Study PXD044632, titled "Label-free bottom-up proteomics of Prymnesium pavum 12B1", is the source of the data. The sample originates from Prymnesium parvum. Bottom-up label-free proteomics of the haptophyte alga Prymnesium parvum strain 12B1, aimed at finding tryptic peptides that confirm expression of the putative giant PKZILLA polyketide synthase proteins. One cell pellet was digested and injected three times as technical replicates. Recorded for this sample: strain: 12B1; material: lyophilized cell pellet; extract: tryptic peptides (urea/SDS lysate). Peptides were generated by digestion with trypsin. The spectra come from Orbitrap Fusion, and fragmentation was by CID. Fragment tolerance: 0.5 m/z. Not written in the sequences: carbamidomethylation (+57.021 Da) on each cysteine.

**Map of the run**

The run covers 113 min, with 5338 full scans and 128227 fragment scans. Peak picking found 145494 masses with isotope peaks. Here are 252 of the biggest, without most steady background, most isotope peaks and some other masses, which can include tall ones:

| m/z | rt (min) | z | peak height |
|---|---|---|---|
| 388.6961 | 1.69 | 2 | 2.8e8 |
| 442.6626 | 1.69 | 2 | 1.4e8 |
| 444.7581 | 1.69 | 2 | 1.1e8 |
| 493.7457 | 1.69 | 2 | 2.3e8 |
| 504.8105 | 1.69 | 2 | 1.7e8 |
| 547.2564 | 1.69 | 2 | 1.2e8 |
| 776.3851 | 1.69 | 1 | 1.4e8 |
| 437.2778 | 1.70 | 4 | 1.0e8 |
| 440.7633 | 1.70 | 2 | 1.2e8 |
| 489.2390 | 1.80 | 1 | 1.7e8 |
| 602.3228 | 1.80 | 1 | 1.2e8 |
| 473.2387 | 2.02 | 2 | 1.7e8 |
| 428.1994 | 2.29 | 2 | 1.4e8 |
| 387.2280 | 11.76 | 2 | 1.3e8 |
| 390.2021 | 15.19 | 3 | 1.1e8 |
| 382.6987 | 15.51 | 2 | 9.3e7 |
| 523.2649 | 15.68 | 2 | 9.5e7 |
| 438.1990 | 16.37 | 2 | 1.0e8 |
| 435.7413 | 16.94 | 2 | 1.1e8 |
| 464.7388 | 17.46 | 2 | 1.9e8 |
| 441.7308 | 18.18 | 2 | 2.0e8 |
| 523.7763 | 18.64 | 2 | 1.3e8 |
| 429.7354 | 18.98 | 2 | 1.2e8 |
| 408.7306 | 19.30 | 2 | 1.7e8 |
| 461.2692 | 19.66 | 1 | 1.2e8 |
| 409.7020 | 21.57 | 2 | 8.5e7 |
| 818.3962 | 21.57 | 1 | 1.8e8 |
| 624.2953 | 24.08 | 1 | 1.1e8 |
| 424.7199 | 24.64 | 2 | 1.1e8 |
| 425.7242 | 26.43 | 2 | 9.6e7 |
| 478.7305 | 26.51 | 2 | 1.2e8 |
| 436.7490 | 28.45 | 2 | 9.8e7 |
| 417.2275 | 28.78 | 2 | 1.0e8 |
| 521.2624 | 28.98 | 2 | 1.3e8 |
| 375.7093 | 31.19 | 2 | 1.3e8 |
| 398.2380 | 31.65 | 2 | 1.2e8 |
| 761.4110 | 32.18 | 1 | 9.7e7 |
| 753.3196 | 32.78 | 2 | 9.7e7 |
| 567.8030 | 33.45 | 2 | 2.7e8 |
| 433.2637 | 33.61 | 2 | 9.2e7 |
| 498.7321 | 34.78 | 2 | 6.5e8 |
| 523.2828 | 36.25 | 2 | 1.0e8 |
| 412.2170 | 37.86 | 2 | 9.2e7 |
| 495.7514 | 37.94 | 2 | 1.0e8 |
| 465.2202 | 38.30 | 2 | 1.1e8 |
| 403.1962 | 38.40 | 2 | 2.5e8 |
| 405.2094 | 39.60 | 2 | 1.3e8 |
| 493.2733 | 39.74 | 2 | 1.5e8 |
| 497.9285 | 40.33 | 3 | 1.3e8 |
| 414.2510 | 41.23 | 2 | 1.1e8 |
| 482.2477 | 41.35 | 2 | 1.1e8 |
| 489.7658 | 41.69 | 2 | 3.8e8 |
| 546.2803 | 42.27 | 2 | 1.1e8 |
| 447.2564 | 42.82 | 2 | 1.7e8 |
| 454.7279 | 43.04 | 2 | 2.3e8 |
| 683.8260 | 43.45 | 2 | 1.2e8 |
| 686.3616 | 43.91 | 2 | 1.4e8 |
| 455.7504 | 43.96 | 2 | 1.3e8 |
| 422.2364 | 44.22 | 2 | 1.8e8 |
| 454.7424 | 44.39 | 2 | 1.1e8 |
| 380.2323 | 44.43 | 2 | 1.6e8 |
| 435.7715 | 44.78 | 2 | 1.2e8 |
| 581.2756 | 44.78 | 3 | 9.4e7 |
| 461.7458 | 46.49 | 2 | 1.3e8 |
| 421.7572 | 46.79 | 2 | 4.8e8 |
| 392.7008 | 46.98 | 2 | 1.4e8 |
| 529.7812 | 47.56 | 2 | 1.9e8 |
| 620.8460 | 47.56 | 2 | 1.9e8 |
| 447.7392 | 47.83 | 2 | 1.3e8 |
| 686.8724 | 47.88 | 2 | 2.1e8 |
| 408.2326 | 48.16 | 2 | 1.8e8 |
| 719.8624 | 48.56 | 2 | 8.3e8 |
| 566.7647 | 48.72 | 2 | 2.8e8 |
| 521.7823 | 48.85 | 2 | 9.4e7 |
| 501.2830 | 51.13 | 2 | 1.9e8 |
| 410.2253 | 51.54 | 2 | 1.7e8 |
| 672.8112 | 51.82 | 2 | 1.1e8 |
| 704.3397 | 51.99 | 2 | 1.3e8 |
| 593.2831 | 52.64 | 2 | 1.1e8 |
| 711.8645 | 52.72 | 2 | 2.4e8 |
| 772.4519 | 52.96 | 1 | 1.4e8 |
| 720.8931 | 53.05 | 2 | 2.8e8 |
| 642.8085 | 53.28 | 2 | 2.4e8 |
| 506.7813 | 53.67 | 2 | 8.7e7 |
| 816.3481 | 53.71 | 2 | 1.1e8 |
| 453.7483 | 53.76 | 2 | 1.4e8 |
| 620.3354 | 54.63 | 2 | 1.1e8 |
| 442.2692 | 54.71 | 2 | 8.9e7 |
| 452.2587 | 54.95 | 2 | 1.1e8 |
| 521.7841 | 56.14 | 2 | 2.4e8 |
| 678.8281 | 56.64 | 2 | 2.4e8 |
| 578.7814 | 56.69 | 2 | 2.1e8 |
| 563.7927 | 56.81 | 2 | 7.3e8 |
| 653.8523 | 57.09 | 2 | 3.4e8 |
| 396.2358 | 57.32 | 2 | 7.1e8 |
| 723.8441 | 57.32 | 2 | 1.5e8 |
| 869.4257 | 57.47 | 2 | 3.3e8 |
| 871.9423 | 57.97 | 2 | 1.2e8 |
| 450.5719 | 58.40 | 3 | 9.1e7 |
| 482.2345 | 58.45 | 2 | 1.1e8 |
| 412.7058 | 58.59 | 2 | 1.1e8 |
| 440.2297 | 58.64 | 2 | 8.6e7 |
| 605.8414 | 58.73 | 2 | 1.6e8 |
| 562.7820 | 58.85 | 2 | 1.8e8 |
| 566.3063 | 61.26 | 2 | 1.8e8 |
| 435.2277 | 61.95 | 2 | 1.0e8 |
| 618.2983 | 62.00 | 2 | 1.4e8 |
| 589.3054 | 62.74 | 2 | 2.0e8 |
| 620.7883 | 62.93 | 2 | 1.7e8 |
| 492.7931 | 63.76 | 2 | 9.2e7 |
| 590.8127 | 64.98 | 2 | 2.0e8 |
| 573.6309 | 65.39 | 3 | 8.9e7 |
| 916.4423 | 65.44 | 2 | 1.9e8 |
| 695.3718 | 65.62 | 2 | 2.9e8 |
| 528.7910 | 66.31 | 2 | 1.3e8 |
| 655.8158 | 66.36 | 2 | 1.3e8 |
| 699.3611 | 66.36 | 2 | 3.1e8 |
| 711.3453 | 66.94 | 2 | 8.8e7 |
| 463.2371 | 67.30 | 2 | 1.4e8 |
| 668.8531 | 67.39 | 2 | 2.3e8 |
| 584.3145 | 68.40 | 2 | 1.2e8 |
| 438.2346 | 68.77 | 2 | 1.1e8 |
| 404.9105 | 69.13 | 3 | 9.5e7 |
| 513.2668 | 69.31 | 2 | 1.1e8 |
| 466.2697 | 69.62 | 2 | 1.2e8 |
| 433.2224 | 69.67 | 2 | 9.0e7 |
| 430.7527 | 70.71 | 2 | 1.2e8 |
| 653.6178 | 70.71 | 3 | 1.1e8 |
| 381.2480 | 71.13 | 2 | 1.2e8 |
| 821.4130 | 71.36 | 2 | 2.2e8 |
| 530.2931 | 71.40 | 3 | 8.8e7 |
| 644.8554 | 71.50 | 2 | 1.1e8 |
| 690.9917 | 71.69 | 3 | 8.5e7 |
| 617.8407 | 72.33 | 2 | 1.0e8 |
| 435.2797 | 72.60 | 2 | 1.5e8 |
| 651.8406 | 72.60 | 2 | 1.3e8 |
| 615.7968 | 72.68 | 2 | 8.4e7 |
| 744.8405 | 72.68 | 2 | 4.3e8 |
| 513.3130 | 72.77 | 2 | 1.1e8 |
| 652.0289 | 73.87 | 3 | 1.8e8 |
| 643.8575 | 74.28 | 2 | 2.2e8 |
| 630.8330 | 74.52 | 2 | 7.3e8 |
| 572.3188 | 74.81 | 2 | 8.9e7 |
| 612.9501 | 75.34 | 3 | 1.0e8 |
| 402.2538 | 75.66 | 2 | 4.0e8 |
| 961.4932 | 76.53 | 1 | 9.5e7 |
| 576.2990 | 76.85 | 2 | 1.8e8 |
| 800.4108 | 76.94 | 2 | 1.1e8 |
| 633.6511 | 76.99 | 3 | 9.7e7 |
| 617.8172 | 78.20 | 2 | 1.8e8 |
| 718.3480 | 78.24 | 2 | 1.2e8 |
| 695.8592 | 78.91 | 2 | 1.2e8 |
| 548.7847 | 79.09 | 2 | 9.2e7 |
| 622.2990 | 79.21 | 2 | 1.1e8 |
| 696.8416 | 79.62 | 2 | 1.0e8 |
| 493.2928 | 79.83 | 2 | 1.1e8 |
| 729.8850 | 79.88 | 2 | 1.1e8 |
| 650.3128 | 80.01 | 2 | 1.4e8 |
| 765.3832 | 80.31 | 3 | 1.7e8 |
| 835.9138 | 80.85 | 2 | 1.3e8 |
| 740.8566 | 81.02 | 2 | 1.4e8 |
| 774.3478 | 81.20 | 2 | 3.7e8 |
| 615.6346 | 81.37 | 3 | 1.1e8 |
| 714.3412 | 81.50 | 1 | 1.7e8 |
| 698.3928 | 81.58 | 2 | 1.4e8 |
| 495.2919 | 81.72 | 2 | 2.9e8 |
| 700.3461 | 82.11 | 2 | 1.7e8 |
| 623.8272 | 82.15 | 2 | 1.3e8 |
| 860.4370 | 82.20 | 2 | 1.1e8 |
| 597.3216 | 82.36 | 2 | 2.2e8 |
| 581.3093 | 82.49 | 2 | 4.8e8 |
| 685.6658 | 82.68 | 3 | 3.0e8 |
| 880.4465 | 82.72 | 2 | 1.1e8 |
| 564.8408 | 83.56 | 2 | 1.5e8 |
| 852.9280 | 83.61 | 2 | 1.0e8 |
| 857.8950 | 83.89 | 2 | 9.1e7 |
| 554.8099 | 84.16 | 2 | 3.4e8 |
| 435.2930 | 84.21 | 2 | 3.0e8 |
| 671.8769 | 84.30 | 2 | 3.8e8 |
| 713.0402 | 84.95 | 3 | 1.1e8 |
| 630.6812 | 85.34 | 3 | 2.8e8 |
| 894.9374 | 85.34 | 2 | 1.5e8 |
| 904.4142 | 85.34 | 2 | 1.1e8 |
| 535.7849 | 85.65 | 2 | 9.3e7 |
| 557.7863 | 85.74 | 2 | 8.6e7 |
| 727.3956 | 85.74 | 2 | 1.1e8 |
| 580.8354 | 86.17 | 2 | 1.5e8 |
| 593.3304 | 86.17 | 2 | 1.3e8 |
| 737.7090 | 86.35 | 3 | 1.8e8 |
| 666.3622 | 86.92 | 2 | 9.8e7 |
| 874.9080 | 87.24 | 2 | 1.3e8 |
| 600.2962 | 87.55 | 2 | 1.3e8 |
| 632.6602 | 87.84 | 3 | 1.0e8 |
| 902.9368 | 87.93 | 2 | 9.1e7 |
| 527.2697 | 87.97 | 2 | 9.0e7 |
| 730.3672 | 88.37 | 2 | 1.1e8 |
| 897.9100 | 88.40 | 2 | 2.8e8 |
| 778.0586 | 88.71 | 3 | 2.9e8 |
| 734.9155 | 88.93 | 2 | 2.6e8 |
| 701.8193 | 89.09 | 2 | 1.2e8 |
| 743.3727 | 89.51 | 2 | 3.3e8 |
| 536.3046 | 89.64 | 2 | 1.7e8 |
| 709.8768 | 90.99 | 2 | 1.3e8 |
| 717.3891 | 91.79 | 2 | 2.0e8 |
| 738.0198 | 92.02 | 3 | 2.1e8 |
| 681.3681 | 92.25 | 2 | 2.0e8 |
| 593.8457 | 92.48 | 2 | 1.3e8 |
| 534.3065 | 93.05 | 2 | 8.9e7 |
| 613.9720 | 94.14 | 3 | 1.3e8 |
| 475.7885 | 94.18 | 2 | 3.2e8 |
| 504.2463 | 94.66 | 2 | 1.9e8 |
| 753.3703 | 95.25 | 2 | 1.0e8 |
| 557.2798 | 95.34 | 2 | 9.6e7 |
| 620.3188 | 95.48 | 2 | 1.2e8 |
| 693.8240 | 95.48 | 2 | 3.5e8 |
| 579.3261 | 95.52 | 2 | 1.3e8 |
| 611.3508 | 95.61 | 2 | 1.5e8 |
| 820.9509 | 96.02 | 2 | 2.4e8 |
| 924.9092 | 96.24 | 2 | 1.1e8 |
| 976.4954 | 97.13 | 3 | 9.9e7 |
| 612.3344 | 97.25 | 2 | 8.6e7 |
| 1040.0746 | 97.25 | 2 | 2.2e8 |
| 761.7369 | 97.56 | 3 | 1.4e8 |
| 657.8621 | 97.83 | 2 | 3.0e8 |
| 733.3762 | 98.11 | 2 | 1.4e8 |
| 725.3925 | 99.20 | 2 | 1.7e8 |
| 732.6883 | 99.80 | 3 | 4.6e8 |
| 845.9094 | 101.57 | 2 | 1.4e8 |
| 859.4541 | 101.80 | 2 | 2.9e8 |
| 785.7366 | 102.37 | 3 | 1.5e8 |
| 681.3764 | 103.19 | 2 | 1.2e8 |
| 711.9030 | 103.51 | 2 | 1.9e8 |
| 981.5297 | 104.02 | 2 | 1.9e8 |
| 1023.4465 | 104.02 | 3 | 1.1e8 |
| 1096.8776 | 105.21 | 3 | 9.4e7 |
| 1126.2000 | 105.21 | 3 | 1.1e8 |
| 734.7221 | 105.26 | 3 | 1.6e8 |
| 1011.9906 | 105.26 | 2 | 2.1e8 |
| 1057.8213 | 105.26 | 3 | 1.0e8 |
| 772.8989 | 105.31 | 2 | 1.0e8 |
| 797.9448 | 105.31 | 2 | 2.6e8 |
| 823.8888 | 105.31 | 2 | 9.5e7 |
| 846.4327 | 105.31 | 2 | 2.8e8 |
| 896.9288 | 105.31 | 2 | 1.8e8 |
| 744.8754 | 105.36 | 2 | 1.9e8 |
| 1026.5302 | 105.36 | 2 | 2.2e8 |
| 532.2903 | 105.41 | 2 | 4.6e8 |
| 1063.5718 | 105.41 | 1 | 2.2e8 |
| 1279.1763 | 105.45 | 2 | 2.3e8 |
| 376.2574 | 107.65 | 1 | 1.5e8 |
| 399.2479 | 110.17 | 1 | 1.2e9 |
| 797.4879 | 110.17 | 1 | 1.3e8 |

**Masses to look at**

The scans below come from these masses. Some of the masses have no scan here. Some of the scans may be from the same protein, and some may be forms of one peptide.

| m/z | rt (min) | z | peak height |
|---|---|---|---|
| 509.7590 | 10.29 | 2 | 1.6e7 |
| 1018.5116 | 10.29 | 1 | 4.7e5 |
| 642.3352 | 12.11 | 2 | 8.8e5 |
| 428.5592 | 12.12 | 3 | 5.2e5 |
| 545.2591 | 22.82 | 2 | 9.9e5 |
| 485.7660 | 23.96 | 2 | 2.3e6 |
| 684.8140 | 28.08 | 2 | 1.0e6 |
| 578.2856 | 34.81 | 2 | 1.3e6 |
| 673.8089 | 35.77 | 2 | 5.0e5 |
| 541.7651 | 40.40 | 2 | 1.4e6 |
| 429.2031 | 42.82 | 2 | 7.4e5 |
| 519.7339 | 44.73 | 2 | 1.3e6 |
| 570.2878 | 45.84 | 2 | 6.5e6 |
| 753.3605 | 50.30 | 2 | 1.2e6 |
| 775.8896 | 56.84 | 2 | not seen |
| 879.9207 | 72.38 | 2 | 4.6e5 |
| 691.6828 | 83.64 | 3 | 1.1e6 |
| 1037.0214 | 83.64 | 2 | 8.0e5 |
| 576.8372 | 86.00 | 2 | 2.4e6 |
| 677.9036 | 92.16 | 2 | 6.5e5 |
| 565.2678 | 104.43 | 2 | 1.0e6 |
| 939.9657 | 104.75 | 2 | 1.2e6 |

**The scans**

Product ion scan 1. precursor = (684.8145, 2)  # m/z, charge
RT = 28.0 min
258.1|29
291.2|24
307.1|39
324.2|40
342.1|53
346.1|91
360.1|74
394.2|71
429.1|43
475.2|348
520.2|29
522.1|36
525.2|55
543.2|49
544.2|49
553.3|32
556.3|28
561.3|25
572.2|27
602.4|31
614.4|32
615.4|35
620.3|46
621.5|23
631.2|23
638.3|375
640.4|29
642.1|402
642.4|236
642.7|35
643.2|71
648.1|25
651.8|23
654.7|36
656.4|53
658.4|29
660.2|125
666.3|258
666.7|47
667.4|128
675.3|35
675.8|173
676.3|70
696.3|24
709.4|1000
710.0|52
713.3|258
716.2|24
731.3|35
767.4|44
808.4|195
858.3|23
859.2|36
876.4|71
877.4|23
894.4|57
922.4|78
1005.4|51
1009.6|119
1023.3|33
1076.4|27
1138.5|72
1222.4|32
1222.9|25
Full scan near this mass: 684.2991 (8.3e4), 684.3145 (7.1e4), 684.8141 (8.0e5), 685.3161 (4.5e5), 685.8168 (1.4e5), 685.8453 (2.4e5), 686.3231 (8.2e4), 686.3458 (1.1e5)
Suggested sequence: ETESNVAYEAQK
Estimated probability: 0.99
From: Inositol 1,4,5-trisphosphate receptor (AB1Y20_010572, A0AB34IS99)
Peak labels: 258.1 -> y2-NH3, 342.1 -> b3-H2O, 346.1 -> y3, 360.1 -> b3, 429.1 -> b4-H2O, 475.2 -> y4, 543.2 -> b5-H2O, 561.3 -> b5, 638.3 -> y5, 642.4 -> b6-H2O, 660.2 -> b6, 675.8 -> precursor-H2O 2+, 709.4 -> y6, 713.3 -> b7-H2O, 731.3 -> b7, 808.4 -> y7, 876.4 -> b8-H2O, 894.4 -> b8, 922.4 -> y8, 1005.4 -> b9-H2O, 1009.6 -> y9, 1076.4 -> b10-H2O, 1138.5 -> y10, 1222.4 -> b11

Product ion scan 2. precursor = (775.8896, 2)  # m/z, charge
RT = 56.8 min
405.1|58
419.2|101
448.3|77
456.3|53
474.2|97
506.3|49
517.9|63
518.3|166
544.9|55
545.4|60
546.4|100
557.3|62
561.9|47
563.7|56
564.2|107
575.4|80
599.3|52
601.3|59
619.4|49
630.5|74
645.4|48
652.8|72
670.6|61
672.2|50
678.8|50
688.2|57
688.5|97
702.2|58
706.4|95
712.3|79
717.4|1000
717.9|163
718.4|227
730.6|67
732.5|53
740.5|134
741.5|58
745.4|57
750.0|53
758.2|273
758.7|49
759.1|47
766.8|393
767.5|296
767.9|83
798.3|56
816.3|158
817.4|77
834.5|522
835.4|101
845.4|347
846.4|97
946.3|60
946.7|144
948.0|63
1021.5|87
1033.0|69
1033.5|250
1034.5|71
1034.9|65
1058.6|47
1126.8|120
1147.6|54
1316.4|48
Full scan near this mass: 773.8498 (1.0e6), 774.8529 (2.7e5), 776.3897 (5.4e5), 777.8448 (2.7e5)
Suggested sequence: VFSALSTQPNTTER
Estimated probability: 0.99
From: Protein HGH1 homolog (AB1Y20_020434, A0AB34JY34)
Peak labels: 506.3 -> y4, 518.3 -> b5, 652.8 -> y12 2+, 688.5 -> b7-H2O, 706.4 -> b7, 717.4 -> y6, 766.8 -> precursor-H2O 2+, 834.5 -> b8, 835.4 -> b8 iso1, 845.4 -> y7, 846.4 -> y7 iso1, 1033.5 -> y9, 1034.5 -> y9 iso1

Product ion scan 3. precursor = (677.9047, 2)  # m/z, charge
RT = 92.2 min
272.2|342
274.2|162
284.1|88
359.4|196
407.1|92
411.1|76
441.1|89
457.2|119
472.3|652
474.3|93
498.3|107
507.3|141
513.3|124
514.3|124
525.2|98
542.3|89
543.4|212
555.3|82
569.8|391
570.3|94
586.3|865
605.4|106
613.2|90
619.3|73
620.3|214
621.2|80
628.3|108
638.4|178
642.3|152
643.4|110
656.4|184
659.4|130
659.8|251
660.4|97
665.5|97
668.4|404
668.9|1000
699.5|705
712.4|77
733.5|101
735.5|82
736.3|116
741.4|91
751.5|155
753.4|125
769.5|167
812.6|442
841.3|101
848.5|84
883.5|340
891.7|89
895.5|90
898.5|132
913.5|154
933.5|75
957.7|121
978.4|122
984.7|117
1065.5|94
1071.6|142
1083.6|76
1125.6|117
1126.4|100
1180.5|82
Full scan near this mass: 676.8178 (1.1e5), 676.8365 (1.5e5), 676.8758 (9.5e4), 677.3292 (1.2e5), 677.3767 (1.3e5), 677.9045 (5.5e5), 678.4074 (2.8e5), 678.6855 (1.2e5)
Suggested sequence: LGISTALINPSLR
Estimated probability: 0.99
From: AMP-dependent synthetase/ligase domain-containing protein (AB1Y20_019531, A0AB34JSP0)
Peak labels: 284.1 -> b3, 472.3 -> y4 or b5, 525.2 -> b6-H2O, 543.4 -> b6, 586.3 -> y5, 638.4 -> b7-H2O, 656.4 -> b7, 668.9 -> precursor-H2O 2+, 699.5 -> y6, 751.5 -> b8-H2O, 769.5 -> b8, 812.6 -> y7, 883.5 -> y8, 984.7 -> y9, 1071.6 -> y10

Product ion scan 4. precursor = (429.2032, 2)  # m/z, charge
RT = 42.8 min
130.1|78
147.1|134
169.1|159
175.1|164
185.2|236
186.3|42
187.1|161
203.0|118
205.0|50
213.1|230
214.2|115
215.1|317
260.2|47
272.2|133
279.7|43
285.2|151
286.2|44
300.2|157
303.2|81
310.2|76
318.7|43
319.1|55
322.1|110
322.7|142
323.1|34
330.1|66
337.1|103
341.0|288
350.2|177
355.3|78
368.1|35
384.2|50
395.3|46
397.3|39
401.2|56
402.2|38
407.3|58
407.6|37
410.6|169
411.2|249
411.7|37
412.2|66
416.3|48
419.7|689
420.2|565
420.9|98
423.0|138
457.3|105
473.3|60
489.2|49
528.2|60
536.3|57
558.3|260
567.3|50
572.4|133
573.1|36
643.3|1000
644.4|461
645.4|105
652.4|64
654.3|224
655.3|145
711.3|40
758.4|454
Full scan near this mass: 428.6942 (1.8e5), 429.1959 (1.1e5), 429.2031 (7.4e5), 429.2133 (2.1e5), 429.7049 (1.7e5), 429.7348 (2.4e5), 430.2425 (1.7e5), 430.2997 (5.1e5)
Suggested sequence: VDDAFYK
Estimated probability: 0.99
From: Inositol 1,4,5-trisphosphate receptor (AB1Y20_010572, A0AB34IS99)
Peak labels: 130.1 -> y1-NH3, 147.1 -> y1, 187.1 -> a2, 215.1 -> b2, 310.2 -> y2, 322.1 -> y5 2+, 330.1 -> b3, 401.2 -> b4, 420.2 -> precursor-H2O 2+, 457.3 -> y3, 528.2 -> y4, 643.3 -> y5, 644.4 -> y5 iso1, 711.3 -> b6, 758.4 -> y6

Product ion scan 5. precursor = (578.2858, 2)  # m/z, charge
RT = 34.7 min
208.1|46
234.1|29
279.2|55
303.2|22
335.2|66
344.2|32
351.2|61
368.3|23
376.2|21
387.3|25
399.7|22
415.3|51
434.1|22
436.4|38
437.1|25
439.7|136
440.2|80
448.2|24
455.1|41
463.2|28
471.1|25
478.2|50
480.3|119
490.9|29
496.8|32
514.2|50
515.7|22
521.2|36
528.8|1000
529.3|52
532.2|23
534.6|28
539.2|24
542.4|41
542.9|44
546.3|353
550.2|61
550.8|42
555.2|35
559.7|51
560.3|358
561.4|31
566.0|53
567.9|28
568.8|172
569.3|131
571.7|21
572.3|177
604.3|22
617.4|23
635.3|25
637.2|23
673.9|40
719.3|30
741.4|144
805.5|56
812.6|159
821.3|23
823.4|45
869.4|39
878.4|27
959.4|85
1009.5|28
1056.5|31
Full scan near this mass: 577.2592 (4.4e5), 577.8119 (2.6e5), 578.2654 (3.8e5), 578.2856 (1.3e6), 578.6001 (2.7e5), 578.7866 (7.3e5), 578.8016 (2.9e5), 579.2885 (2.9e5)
Suggested sequence: VPM(ox)AYGSVTSK
Estimated probability: 0.99
From: Uncharacterized protein (AB1Y20_020148, A0AB34JX50)
Peak labels: 234.1 -> y2, 335.2 -> y3, 344.2 -> b3, 387.3 -> a4, 415.3 -> b4, 434.1 -> y4, 480.3 -> y9 2+, 521.2 -> y5, 528.8 -> y10 2+, 560.3 -> b5-H2O, 569.3 -> precursor-H2O 2+, 617.4 -> b6-H2O, 635.3 -> b6, 741.4 -> y7, 812.6 -> y8, 821.3 -> b8, 959.4 -> y9, 1009.5 -> b10, 1056.5 -> y10

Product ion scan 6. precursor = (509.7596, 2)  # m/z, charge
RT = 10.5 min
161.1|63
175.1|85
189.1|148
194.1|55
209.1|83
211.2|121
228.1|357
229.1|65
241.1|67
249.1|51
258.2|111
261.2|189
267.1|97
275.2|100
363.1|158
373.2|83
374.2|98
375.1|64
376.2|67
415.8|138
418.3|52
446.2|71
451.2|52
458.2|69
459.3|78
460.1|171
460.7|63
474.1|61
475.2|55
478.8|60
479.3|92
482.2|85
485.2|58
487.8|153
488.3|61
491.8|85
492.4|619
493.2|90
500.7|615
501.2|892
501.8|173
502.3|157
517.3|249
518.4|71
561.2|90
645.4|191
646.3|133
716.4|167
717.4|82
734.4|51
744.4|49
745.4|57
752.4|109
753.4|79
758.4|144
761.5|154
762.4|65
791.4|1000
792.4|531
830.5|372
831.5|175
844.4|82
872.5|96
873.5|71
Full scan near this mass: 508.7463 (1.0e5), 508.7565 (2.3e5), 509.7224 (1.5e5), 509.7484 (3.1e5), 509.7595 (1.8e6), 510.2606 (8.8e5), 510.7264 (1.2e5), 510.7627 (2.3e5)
Suggested sequence: TSNAQELQK
Estimated probability: 0.99
From: Inositol 1,4,5-trisphosphate receptor (AB1Y20_010572, A0AB34IS99)
Peak labels: 161.1 -> a2, 189.1 -> b2, 258.2 -> y2-NH3, 275.2 -> y2 or a3, 374.2 -> b4, 415.8 -> y7 2+, 459.3 -> y8 2+, 485.2 -> b5-NH3, 501.2 -> precursor-H2O 2+, 517.3 -> y4, 518.4 -> y4 iso1, 645.4 -> y5, 716.4 -> y6, 717.4 -> y6 iso1, 744.4 -> b7, 830.5 -> y7, 831.5 -> y7 iso1, 844.4 -> a8, 872.5 -> b8

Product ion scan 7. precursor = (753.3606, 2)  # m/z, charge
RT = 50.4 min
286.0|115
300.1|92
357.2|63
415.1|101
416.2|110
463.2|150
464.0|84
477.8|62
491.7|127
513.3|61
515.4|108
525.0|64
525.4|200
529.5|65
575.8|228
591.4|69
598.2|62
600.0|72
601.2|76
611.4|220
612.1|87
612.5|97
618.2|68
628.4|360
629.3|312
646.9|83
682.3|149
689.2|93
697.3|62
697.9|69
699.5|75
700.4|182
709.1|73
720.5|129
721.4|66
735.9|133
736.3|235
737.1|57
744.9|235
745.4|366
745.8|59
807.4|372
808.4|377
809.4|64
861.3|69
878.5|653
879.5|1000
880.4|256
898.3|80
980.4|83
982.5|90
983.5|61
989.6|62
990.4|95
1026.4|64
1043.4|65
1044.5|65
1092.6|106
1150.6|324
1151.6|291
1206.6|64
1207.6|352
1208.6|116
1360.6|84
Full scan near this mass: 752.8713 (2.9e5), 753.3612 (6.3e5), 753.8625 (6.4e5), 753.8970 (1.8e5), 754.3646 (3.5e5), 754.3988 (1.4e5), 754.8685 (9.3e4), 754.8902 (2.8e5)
Suggested sequence: IWDNVASEQSTQK
Estimated probability: 0.99
From: Inositol 1,4,5-trisphosphate receptor (AB1Y20_010572, A0AB34IS99)
Peak labels: 300.1 -> b2, 415.1 -> b3, 463.2 -> y4, 591.4 -> y5, 611.4 -> b5-NH3, 628.4 -> b5, 682.3 -> b6-NH3, 699.5 -> b6, 720.5 -> y6, 721.4 -> y6 iso1, 807.4 -> y7, 878.5 -> y8, 1026.4 -> b9-NH3, 1043.4 -> b9, 1206.6 -> y11

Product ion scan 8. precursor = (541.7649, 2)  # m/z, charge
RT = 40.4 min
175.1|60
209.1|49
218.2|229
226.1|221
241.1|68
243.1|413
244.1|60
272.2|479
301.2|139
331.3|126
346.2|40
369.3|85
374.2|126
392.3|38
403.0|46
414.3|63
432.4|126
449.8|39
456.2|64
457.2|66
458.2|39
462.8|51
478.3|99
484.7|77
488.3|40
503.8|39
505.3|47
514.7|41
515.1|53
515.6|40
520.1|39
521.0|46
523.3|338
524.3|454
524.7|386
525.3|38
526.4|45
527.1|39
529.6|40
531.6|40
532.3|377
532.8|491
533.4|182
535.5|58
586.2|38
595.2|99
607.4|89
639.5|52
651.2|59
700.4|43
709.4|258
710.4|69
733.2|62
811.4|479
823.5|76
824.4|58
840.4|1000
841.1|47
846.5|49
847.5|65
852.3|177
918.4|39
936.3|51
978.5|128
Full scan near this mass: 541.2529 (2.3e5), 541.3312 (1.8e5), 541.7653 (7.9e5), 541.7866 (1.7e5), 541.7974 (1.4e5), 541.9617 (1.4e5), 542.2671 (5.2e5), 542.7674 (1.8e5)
Suggested sequence: NQMNYTIAK
Estimated probability: 0.99
From: Inositol 1,4,5-trisphosphate receptor (AB1Y20_010572, A0AB34IS99)
Peak labels: 218.2 -> y2, 226.1 -> b2-NH3, 243.1 -> b2, 331.3 -> y3, 346.2 -> a3, 374.2 -> b3, 414.3 -> y4-H2O, 432.4 -> y4, 488.3 -> b4, 532.8 -> precursor-H2O 2+, 595.2 -> y5, 651.2 -> b5, 709.4 -> y6, 710.4 -> y6 iso1, 823.5 -> y7-NH3, 840.4 -> y7, 847.5 -> b7-H2O, 918.4 -> b8-H2O

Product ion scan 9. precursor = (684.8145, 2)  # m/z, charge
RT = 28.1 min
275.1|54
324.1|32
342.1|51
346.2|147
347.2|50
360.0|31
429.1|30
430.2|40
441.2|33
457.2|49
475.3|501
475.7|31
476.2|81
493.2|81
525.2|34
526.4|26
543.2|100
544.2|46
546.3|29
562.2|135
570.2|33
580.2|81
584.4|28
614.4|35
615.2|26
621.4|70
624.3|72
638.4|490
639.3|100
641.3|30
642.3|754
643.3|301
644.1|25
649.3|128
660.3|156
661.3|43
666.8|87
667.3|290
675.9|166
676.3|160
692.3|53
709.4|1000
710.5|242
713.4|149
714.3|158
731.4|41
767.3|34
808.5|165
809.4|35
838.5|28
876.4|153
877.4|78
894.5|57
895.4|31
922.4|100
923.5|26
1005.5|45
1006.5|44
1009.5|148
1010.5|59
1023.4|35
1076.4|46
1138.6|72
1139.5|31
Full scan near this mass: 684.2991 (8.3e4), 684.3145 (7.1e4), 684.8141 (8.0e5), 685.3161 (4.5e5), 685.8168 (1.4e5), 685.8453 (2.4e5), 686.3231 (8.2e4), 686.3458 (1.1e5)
Same precursor as scan 1 and at about the same time. Recurring here: that scan's y3, y4, y5, y6, y7, y8, y9 and y10.
Suggested sequence: ETESNVAYEAQK
Estimated probability: 0.99
From: Inositol 1,4,5-trisphosphate receptor (AB1Y20_010572, A0AB34IS99)
Peak labels: 275.1 -> y2, 342.1 -> b3-H2O, 346.2 -> y3, 429.1 -> b4-H2O, 457.2 -> y4-H2O, 475.3 -> y4, 543.2 -> b5-H2O, 621.4 -> y5-NH3, 638.4 -> y5, 639.3 -> y5 iso1, 642.3 -> b6-H2O, 643.3 -> b6-H2O iso1, 660.3 -> b6, 661.3 -> b6 iso1, 675.9 -> precursor-H2O 2+, 692.3 -> y6-NH3, 709.4 -> y6, 710.5 -> y6 iso1, 713.4 -> b7-H2O, 714.3 -> b7-NH3, 731.4 -> b7, 808.5 -> y7, 809.4 -> y7 iso1, 876.4 -> b8-H2O, 894.5 -> b8, 895.4 -> b8 iso1, 922.4 -> y8, 923.5 -> y8 iso1, 1005.5 -> b9-H2O, 1009.5 -> y9, 1010.5 -> y9 iso1, 1023.4 -> b9, 1076.4 -> b10-H2O, 1138.6 -> y10, 1139.5 -> y10 iso1

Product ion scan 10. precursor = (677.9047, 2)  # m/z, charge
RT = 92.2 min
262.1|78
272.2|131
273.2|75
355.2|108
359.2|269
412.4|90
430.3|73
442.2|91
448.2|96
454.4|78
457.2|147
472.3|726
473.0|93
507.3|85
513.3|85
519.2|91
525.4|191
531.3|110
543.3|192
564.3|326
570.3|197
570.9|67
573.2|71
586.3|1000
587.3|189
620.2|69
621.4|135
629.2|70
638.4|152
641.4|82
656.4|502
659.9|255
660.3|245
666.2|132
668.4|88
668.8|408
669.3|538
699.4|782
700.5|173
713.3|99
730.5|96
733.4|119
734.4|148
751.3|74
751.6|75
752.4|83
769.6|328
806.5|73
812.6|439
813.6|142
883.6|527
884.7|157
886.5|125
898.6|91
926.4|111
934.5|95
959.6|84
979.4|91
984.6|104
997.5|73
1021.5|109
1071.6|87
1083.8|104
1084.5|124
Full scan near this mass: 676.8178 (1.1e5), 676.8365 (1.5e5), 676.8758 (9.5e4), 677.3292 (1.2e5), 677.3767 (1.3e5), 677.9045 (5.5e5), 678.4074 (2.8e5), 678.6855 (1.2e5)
Same precursor as scan 3 and at about the same time. Recurring here: that scan's b7, b8, y5, y6, y7, y8, y9 and y10.
Suggested sequence: LGISTALINPSLR
Estimated probability: 0.99
From: AMP-dependent synthetase/ligase domain-containing protein (AB1Y20_019531, A0AB34JSP0)
Peak labels: 472.3 -> y4 or b5, 525.4 -> b6-H2O, 543.3 -> b6, 586.3 -> y5, 587.3 -> y5 iso1, 621.4 -> y12 2+, 638.4 -> b7-H2O, 656.4 -> b7, 669.3 -> precursor-H2O 2+, 699.4 -> y6, 700.5 -> y6 iso1, 751.6 -> b8-H2O, 769.6 -> b8, 812.6 -> y7, 813.6 -> y7 iso1, 883.6 -> y8, 884.7 -> y8 iso1, 984.6 -> y9, 1071.6 -> y10

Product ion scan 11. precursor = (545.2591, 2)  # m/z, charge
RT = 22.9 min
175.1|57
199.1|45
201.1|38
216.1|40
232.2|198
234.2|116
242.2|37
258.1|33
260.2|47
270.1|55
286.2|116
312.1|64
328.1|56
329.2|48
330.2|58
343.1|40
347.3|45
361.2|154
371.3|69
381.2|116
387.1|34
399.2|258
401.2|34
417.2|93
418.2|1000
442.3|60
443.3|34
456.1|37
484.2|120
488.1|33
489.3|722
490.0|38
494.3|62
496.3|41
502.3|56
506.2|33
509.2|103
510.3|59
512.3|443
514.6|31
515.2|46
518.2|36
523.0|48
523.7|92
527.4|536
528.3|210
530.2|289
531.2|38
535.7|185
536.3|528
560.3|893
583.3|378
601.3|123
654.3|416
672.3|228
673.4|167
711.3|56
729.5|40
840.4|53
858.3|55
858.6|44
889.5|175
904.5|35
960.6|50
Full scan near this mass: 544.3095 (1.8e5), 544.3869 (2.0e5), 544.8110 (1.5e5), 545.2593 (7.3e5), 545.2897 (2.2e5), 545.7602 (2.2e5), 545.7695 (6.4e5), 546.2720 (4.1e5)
Suggested sequence: EASEIAAGEGR
Estimated probability: 0.99
From: Inositol 1,4,5-trisphosphate receptor (AB1Y20_010572, A0AB34IS99)
Peak labels: 175.1 -> y1, 201.1 -> b2, 232.2 -> y2, 260.2 -> a3, 270.1 -> b3-H2O, 343.1 -> y3-H2O, 361.2 -> y3, 399.2 -> b4-H2O, 401.2 -> y4-NH3, 417.2 -> b4, 418.2 -> y4, 489.3 -> y5, 512.3 -> b5-H2O, 530.2 -> b5, 531.2 -> b5 iso1, 536.3 -> precursor-H2O 2+, 560.3 -> y6, 583.3 -> b6-H2O, 601.3 -> b6, 654.3 -> b7-H2O, 672.3 -> b7, 711.3 -> b8-H2O, 840.4 -> b9-H2O, 858.3 -> b9, 889.5 -> y9, 960.6 -> y10

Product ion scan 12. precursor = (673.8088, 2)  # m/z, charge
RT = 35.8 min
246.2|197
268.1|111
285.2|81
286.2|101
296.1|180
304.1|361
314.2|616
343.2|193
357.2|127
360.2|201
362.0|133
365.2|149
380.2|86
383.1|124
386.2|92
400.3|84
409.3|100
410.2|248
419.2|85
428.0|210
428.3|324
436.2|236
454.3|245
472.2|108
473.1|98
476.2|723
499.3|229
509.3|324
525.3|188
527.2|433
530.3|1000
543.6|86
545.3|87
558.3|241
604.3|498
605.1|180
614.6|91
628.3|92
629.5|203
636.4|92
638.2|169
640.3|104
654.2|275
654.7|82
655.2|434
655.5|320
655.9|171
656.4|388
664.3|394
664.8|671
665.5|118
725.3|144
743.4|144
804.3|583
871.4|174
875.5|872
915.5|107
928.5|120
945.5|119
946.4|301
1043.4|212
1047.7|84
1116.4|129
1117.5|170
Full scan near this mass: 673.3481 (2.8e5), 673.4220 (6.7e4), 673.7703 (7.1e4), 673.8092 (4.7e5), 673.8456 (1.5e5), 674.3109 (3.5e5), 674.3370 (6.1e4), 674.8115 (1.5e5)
Suggested sequence: EGLTAAEAQGDER
Estimated probability: 0.99
From: Inositol 1,4,5-trisphosphate receptor (AB1Y20_010572, A0AB34IS99)
Peak labels: 304.1 -> y2, 383.1 -> b4-H2O, 419.2 -> y3, 454.3 -> b5-H2O, 472.2 -> b5, 476.2 -> y4, 525.3 -> b6-H2O, 604.3 -> y5, 605.1 -> y5 iso1, 654.2 -> b7-H2O, 664.8 -> precursor-H2O 2+, 725.3 -> b8-H2O, 743.4 -> b8, 804.3 -> y7, 871.4 -> b9, 875.5 -> y8, 928.5 -> b10, 946.4 -> y9, 1043.4 -> b11

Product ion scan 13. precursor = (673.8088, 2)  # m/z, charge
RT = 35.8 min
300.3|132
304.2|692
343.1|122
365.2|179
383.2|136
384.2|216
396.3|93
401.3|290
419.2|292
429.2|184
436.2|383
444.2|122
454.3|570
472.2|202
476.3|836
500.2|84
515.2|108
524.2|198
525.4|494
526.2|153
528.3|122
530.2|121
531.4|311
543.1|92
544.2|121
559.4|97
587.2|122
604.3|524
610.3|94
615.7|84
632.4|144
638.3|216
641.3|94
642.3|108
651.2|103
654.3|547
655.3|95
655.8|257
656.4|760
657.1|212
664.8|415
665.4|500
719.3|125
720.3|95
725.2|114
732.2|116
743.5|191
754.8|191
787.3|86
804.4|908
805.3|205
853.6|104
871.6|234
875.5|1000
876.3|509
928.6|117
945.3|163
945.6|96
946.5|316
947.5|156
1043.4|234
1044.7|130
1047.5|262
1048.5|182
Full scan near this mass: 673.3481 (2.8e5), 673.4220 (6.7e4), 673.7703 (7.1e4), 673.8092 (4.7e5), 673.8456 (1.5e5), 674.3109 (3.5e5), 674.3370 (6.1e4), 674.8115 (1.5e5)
The same precursor as scan 12 and at about the same time. Shared peaks include scan 12's b10, y2, y3, y4, y5, y7, y8 and y9.
Suggested sequence: EGLTAAEAQGDER
Estimated probability: 0.99
From: Inositol 1,4,5-trisphosphate receptor (AB1Y20_010572, A0AB34IS99)
Peak labels: 300.3 -> b3, 304.2 -> y2, 383.2 -> b4-H2O, 401.3 -> b4, 419.2 -> y3, 454.3 -> b5-H2O, 472.2 -> b5, 476.3 -> y4, 524.2 -> y10 2+, 604.3 -> y5, 654.3 -> b7-H2O, 655.3 -> b7-H2O iso1, 664.8 -> precursor-H2O 2+, 743.5 -> b8, 804.4 -> y7, 805.3 -> y7 iso1, 871.6 -> b9, 875.5 -> y8, 876.3 -> y8 iso1, 928.6 -> b10, 946.5 -> y9, 947.5 -> y9 iso1, 1047.5 -> y10, 1048.5 -> y10 iso1

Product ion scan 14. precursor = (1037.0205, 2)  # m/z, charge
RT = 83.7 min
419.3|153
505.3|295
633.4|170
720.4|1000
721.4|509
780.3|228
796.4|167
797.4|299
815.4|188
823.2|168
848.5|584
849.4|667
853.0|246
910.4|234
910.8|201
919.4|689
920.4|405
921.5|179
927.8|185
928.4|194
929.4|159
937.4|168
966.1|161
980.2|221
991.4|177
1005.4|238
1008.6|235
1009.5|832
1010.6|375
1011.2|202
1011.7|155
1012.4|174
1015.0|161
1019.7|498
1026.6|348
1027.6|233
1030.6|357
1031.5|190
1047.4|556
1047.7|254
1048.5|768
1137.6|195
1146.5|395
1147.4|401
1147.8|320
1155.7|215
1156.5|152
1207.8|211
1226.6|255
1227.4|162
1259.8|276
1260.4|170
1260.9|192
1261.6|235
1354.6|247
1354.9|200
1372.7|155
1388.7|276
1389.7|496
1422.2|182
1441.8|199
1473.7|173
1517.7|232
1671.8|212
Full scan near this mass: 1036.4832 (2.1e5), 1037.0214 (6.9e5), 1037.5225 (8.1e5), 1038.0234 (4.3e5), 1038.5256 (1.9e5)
Suggested sequence: TVENLQELVQAQSQTQEK
Estimated probability: 0.99
From: Inositol 1,4,5-trisphosphate receptor (AB1Y20_010572, A0AB34IS99)
Peak labels: 505.3 -> y4, 633.4 -> y5, 720.4 -> y6, 721.4 -> y6 iso1, 796.4 -> b7-H2O, 797.4 -> b7-NH3, 815.4 -> y14 2+, 848.5 -> y7, 910.4 -> b8-NH3, 919.4 -> y8, 920.4 -> y8 iso1, 1008.6 -> b9-H2O, 1009.5 -> b9-NH3, 1010.6 -> b9-NH3 iso1, 1026.6 -> b9, 1027.6 -> b9 iso1, 1047.4 -> y9, 1137.6 -> b10-NH3, 1146.5 -> y10, 1207.8 -> b11-H2O, 1259.8 -> y11, 1388.7 -> y12

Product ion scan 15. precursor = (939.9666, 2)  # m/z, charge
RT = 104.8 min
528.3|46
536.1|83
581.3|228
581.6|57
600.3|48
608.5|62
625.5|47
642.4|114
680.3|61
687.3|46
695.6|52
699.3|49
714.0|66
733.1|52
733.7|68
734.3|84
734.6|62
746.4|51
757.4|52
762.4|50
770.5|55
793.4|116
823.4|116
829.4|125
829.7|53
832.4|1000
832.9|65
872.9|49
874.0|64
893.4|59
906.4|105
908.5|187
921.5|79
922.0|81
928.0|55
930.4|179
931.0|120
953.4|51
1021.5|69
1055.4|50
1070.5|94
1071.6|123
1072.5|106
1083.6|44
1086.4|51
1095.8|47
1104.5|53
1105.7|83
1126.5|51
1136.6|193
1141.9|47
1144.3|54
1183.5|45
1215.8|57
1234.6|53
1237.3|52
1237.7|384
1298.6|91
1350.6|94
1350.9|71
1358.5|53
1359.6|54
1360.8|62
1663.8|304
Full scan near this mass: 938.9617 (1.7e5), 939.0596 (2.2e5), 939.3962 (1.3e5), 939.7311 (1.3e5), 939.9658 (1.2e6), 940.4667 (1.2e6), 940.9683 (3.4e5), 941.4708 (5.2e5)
Suggested sequence: SQPSELTDIDLVGETFK
Estimated probability: 0.99
From: Inositol 1,4,5-trisphosphate receptor (AB1Y20_010572, A0AB34IS99)
Peak labels: 581.3 -> y5, 642.4 -> b6, 680.3 -> y6, 793.4 -> y7, 823.4 -> y15-H2O 2+, 832.4 -> y15 2+, 908.5 -> y8, 931.0 -> precursor-H2O 2+, 953.4 -> b9-H2O, 1021.5 -> y9, 1086.4 -> b10, 1136.6 -> y10, 1237.7 -> y11, 1298.6 -> b12, 1350.6 -> y12, 1663.8 -> y15

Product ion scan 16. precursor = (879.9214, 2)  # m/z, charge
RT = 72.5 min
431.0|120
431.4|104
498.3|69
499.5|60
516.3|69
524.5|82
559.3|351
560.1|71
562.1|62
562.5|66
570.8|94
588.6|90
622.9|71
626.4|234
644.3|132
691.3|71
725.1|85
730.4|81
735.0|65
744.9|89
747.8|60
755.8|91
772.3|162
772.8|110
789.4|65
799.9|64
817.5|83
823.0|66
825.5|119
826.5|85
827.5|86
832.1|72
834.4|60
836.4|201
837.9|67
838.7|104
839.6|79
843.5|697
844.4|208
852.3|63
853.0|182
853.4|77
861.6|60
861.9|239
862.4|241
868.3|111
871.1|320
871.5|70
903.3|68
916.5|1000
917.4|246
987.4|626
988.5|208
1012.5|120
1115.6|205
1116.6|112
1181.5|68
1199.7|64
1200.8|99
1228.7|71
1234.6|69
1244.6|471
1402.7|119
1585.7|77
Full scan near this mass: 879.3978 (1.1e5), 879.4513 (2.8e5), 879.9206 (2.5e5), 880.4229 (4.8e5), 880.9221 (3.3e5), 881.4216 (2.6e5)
Suggested sequence: DLQSSLQAPQEMQQR
Estimated probability: 0.99
From: Inositol 1,4,5-trisphosphate receptor (AB1Y20_010572, A0AB34IS99)
Peak labels: 431.4 -> y3, 562.5 -> y4, 626.4 -> b6-H2O, 644.3 -> b6, 691.3 -> y5, 772.3 -> b7, 825.5 -> b8-H2O, 843.5 -> b8, 844.4 -> b8 iso1, 871.1 -> precursor-H2O 2+, 916.5 -> y7, 917.4 -> y7 iso1, 987.4 -> y8, 988.5 -> y8 iso1, 1115.6 -> y9, 1116.6 -> y9 iso1, 1228.7 -> y10, 1402.7 -> y12

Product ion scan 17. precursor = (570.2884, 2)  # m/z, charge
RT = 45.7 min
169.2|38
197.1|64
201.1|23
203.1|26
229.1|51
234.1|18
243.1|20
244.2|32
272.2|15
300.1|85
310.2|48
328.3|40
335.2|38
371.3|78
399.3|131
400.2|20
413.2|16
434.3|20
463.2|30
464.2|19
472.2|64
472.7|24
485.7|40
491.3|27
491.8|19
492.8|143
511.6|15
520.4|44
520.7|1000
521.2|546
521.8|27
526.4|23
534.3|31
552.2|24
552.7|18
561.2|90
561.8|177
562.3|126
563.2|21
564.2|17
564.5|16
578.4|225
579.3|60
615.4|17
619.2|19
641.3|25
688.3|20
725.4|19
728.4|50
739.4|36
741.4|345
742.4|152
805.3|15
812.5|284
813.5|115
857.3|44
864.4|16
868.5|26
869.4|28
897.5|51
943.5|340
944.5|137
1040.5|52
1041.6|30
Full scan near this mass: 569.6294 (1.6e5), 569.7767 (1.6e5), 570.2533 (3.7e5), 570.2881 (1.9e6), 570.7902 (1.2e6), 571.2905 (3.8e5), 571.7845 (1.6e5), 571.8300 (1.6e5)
Compared with scan 5, the neutral mass is about 15.99 Da lighter. Shared peaks include that scan's y3, y4, y5, y7 and y8. Shifted by that mass, divided by the ion's charge: scan 5's b3 to 328.3, b4 to 399.3, y9 to 943.5, y10 to 1040.5, y10 2+ to 520.7.
Suggested sequence: VPMAYGSVTSK
Estimated probability: 0.99
From: Uncharacterized protein (AB1Y20_020148, A0AB34JX50)
Peak labels: 169.2 -> a2, 197.1 -> b2, 300.1 -> a3, 310.2 -> b3-H2O, 328.3 -> b3, 335.2 -> y3, 399.3 -> b4, 400.2 -> b4 iso1, 434.3 -> y4, 520.7 -> y10 2+, 521.2 -> y5, 534.3 -> a5, 561.2 -> precursor-H2O 2+, 562.3 -> b5, 563.2 -> b5 iso1, 578.4 -> y6, 579.3 -> y6 iso1, 741.4 -> y7, 742.4 -> y7 iso1, 812.5 -> y8, 813.5 -> y8 iso1, 943.5 -> y9, 944.5 -> y9 iso1, 1040.5 -> y10, 1041.6 -> y10 iso1

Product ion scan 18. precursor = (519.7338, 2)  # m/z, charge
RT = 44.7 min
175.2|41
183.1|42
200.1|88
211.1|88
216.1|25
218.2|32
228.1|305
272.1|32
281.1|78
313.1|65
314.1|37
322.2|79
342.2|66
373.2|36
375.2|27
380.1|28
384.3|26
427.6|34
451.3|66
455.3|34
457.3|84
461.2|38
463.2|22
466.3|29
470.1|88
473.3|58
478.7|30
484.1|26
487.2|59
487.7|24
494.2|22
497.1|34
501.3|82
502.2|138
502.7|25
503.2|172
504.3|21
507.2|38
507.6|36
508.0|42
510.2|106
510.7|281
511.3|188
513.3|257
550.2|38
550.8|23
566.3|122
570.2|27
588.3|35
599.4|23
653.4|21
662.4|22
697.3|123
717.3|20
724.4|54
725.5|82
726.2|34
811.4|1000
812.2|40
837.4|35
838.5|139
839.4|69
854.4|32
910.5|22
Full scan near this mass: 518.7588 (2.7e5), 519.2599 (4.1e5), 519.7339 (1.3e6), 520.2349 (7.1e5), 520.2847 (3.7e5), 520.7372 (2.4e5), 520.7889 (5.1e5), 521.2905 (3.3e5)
Suggested sequence: VQNMDEFR
Estimated probability: 0.99
From: Inositol 1,4,5-trisphosphate receptor (AB1Y20_010572, A0AB34IS99)
Peak labels: 175.2 -> y1, 200.1 -> a2, 211.1 -> b2-NH3, 228.1 -> b2, 322.2 -> y2, 342.2 -> b3, 451.3 -> y3, 455.3 -> b4-H2O, 470.1 -> y7 2+, 473.3 -> b4, 510.7 -> precursor-H2O 2+, 566.3 -> y4, 570.2 -> b5-H2O, 588.3 -> b5, 697.3 -> y5, 717.3 -> b6, 811.4 -> y6, 812.2 -> y6 iso1

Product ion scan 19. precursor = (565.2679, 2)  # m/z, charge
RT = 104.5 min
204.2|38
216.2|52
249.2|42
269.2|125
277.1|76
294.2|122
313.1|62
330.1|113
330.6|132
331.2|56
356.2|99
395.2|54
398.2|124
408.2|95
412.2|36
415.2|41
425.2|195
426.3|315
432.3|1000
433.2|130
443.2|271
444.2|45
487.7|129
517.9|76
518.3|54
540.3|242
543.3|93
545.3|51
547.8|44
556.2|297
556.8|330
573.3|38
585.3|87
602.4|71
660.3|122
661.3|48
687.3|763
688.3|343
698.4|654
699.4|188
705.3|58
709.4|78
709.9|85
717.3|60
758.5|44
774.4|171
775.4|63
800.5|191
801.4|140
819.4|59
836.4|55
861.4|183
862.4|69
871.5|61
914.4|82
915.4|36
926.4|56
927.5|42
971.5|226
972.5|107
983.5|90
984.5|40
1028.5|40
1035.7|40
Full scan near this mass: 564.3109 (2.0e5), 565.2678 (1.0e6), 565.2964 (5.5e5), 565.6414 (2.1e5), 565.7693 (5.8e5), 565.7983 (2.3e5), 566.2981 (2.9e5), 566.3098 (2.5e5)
Suggested sequence: TGGNLFDMFK
Estimated probability: 0.99
From: Inositol 1,4,5-trisphosphate receptor (AB1Y20_010572, A0AB34IS99)
Peak labels: 216.2 -> b3, 277.1 -> y2-NH3, 294.2 -> y2, 313.1 -> b4-NH3, 330.1 -> b4, 408.2 -> y3-NH3, 415.2 -> a5, 425.2 -> y3, 426.3 -> b5-NH3, 443.2 -> b5, 444.2 -> b5 iso1, 540.3 -> y4, 556.2 -> precursor-H2O 2+, 573.3 -> b6-NH3, 687.3 -> y5, 688.3 -> y5 iso1, 705.3 -> b7, 800.5 -> y6, 819.4 -> b8-NH3, 836.4 -> b8, 914.4 -> y7, 915.4 -> y7 iso1, 971.5 -> y8, 972.5 -> y8 iso1, 983.5 -> b9, 984.5 -> b9 iso1, 1028.5 -> y9

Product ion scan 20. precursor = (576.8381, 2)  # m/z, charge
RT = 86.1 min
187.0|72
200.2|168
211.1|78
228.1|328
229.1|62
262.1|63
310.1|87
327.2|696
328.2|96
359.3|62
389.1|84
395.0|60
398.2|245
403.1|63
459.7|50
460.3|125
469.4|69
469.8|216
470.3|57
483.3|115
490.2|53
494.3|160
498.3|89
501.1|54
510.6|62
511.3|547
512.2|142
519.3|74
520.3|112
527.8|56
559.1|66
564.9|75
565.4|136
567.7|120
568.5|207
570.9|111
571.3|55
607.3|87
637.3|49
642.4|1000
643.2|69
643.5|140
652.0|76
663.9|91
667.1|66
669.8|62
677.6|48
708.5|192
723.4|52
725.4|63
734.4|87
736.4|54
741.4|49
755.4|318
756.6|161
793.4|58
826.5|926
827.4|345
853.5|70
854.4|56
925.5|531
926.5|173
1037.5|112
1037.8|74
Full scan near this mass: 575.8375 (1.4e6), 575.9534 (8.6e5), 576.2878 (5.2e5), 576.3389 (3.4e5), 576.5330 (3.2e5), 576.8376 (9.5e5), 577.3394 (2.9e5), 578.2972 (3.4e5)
Suggested sequence: NLVALPAALDR
Estimated probability: 0.99
From: Inositol 1,4,5-trisphosphate receptor (AB1Y20_010572, A0AB34IS99)
Peak labels: 200.2 -> a2, 211.1 -> b2-NH3, 228.1 -> b2, 310.1 -> b3-NH3, 327.2 -> b3, 398.2 -> b4, 403.1 -> y3, 494.3 -> b5-NH3, 511.3 -> b5, 512.2 -> b5 iso1, 520.3 -> y10 2+, 567.7 -> precursor-H2O 2+, 642.4 -> y6, 643.2 -> y6 iso1, 755.4 -> y7, 826.5 -> y8, 827.4 -> y8 iso1, 925.5 -> y9, 926.5 -> y9 iso1

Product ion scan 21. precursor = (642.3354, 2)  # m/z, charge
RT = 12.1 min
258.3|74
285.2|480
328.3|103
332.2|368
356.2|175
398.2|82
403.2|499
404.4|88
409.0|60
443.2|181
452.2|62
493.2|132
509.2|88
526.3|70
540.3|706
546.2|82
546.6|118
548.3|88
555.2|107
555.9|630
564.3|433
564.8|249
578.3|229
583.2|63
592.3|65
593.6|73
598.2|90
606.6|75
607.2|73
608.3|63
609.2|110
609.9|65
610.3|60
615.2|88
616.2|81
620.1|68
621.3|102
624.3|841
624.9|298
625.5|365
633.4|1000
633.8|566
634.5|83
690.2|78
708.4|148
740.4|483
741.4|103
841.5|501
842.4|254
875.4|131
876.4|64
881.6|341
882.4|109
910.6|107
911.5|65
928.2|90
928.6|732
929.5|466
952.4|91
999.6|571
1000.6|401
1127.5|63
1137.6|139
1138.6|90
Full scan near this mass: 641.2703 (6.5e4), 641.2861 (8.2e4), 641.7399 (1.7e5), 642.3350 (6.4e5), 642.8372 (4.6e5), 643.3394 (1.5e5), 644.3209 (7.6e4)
Suggested sequence: GVQASTTVHAGQK
Estimated probability: 0.99
From: Inositol 1,4,5-trisphosphate receptor (AB1Y20_010572, A0AB34IS99)
Peak labels: 285.2 -> b3, 328.3 -> a4, 332.2 -> y3, 356.2 -> b4, 403.2 -> y4, 404.4 -> y4 iso1, 443.2 -> b5, 526.3 -> b6-H2O, 540.3 -> y5, 564.3 -> y11 2+, 633.4 -> precursor-H2O 2+, 740.4 -> y7, 741.4 -> y7 iso1, 841.5 -> y8, 842.4 -> y8 iso1, 881.6 -> b9, 882.4 -> b9 iso1, 910.6 -> y9-H2O, 928.6 -> y9, 929.5 -> y9 iso1, 952.4 -> b10, 999.6 -> y10, 1000.6 -> y10 iso1, 1127.5 -> y11, 1137.6 -> b12, 1138.6 -> b12 iso1

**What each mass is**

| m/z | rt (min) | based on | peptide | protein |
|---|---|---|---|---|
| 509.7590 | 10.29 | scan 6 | TSNAQELQK | Inositol 1,4,5-trisphosphate receptor (A0AB34IS99) |
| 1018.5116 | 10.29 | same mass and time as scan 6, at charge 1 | TSNAQELQK | Inositol 1,4,5-trisphosphate receptor (A0AB34IS99) |
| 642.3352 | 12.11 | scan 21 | GVQASTTVHAGQK | Inositol 1,4,5-trisphosphate receptor (A0AB34IS99) |
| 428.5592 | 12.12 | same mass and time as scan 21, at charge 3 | GVQASTTVHAGQK | Inositol 1,4,5-trisphosphate receptor (A0AB34IS99) |
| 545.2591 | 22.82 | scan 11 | EASEIAAGEGR | Inositol 1,4,5-trisphosphate receptor (A0AB34IS99) |
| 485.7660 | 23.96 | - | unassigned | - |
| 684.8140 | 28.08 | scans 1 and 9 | ETESNVAYEAQK | Inositol 1,4,5-trisphosphate receptor (A0AB34IS99) |
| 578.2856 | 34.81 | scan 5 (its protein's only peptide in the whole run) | VPM(ox)AYGSVTSK | Uncharacterized protein (A0AB34JX50) (rests on one peptide) |
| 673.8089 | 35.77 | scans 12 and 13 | EGLTAAEAQGDER | Inositol 1,4,5-trisphosphate receptor (A0AB34IS99) |
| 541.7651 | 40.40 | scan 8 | NQMNYTIAK | Inositol 1,4,5-trisphosphate receptor (A0AB34IS99) |
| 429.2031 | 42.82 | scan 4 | VDDAFYK | Inositol 1,4,5-trisphosphate receptor (A0AB34IS99) |
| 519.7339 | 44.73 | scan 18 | VQNMDEFR | Inositol 1,4,5-trisphosphate receptor (A0AB34IS99) |
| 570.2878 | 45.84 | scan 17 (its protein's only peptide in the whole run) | VPMAYGSVTSK | Uncharacterized protein (A0AB34JX50) (rests on one peptide) |
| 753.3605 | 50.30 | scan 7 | IWDNVASEQSTQK | Inositol 1,4,5-trisphosphate receptor (A0AB34IS99) |
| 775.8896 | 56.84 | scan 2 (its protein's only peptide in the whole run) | VFSALSTQPNTTER | Protein HGH1 homolog (A0AB34JY34) (rests on one peptide) |
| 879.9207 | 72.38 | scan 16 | DLQSSLQAPQEMQQR | Inositol 1,4,5-trisphosphate receptor (A0AB34IS99) |
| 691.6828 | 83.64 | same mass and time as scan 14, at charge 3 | TVENLQELVQAQSQTQEK | Inositol 1,4,5-trisphosphate receptor (A0AB34IS99) |
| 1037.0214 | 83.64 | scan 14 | TVENLQELVQAQSQTQEK | Inositol 1,4,5-trisphosphate receptor (A0AB34IS99) |
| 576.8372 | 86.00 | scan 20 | NLVALPAALDR | Inositol 1,4,5-trisphosphate receptor (A0AB34IS99) |
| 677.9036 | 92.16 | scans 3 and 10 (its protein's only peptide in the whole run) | LGISTALINPSLR | AMP-dependent synthetase/ligase domain-containing protein (A0AB34JSP0) (rests on one peptide) |
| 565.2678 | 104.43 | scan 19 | TGGNLFDMFK | Inositol 1,4,5-trisphosphate receptor (A0AB34IS99) |
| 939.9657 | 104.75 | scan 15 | SQPSELTDIDLVGETFK | Inositol 1,4,5-trisphosphate receptor (A0AB34IS99) |

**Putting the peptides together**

- Scans 1, 4, 6, 7, 8, 9, 11, 12, 13, 14, 15, 16, 18, 19, 20 and 21: 14 peptides of Inositol 1,4,5-trisphosphate receptor (AB1Y20_010572, A0AB34IS99). These scans cover residues 41-49, 58-70, 83-90, 119-129, 227-238, 418-424, 790-802, 1033-1051, 1235-1247, 1661-1671, 1957-1973, 2684-2701 and 2708-2722 of its 2751 residues.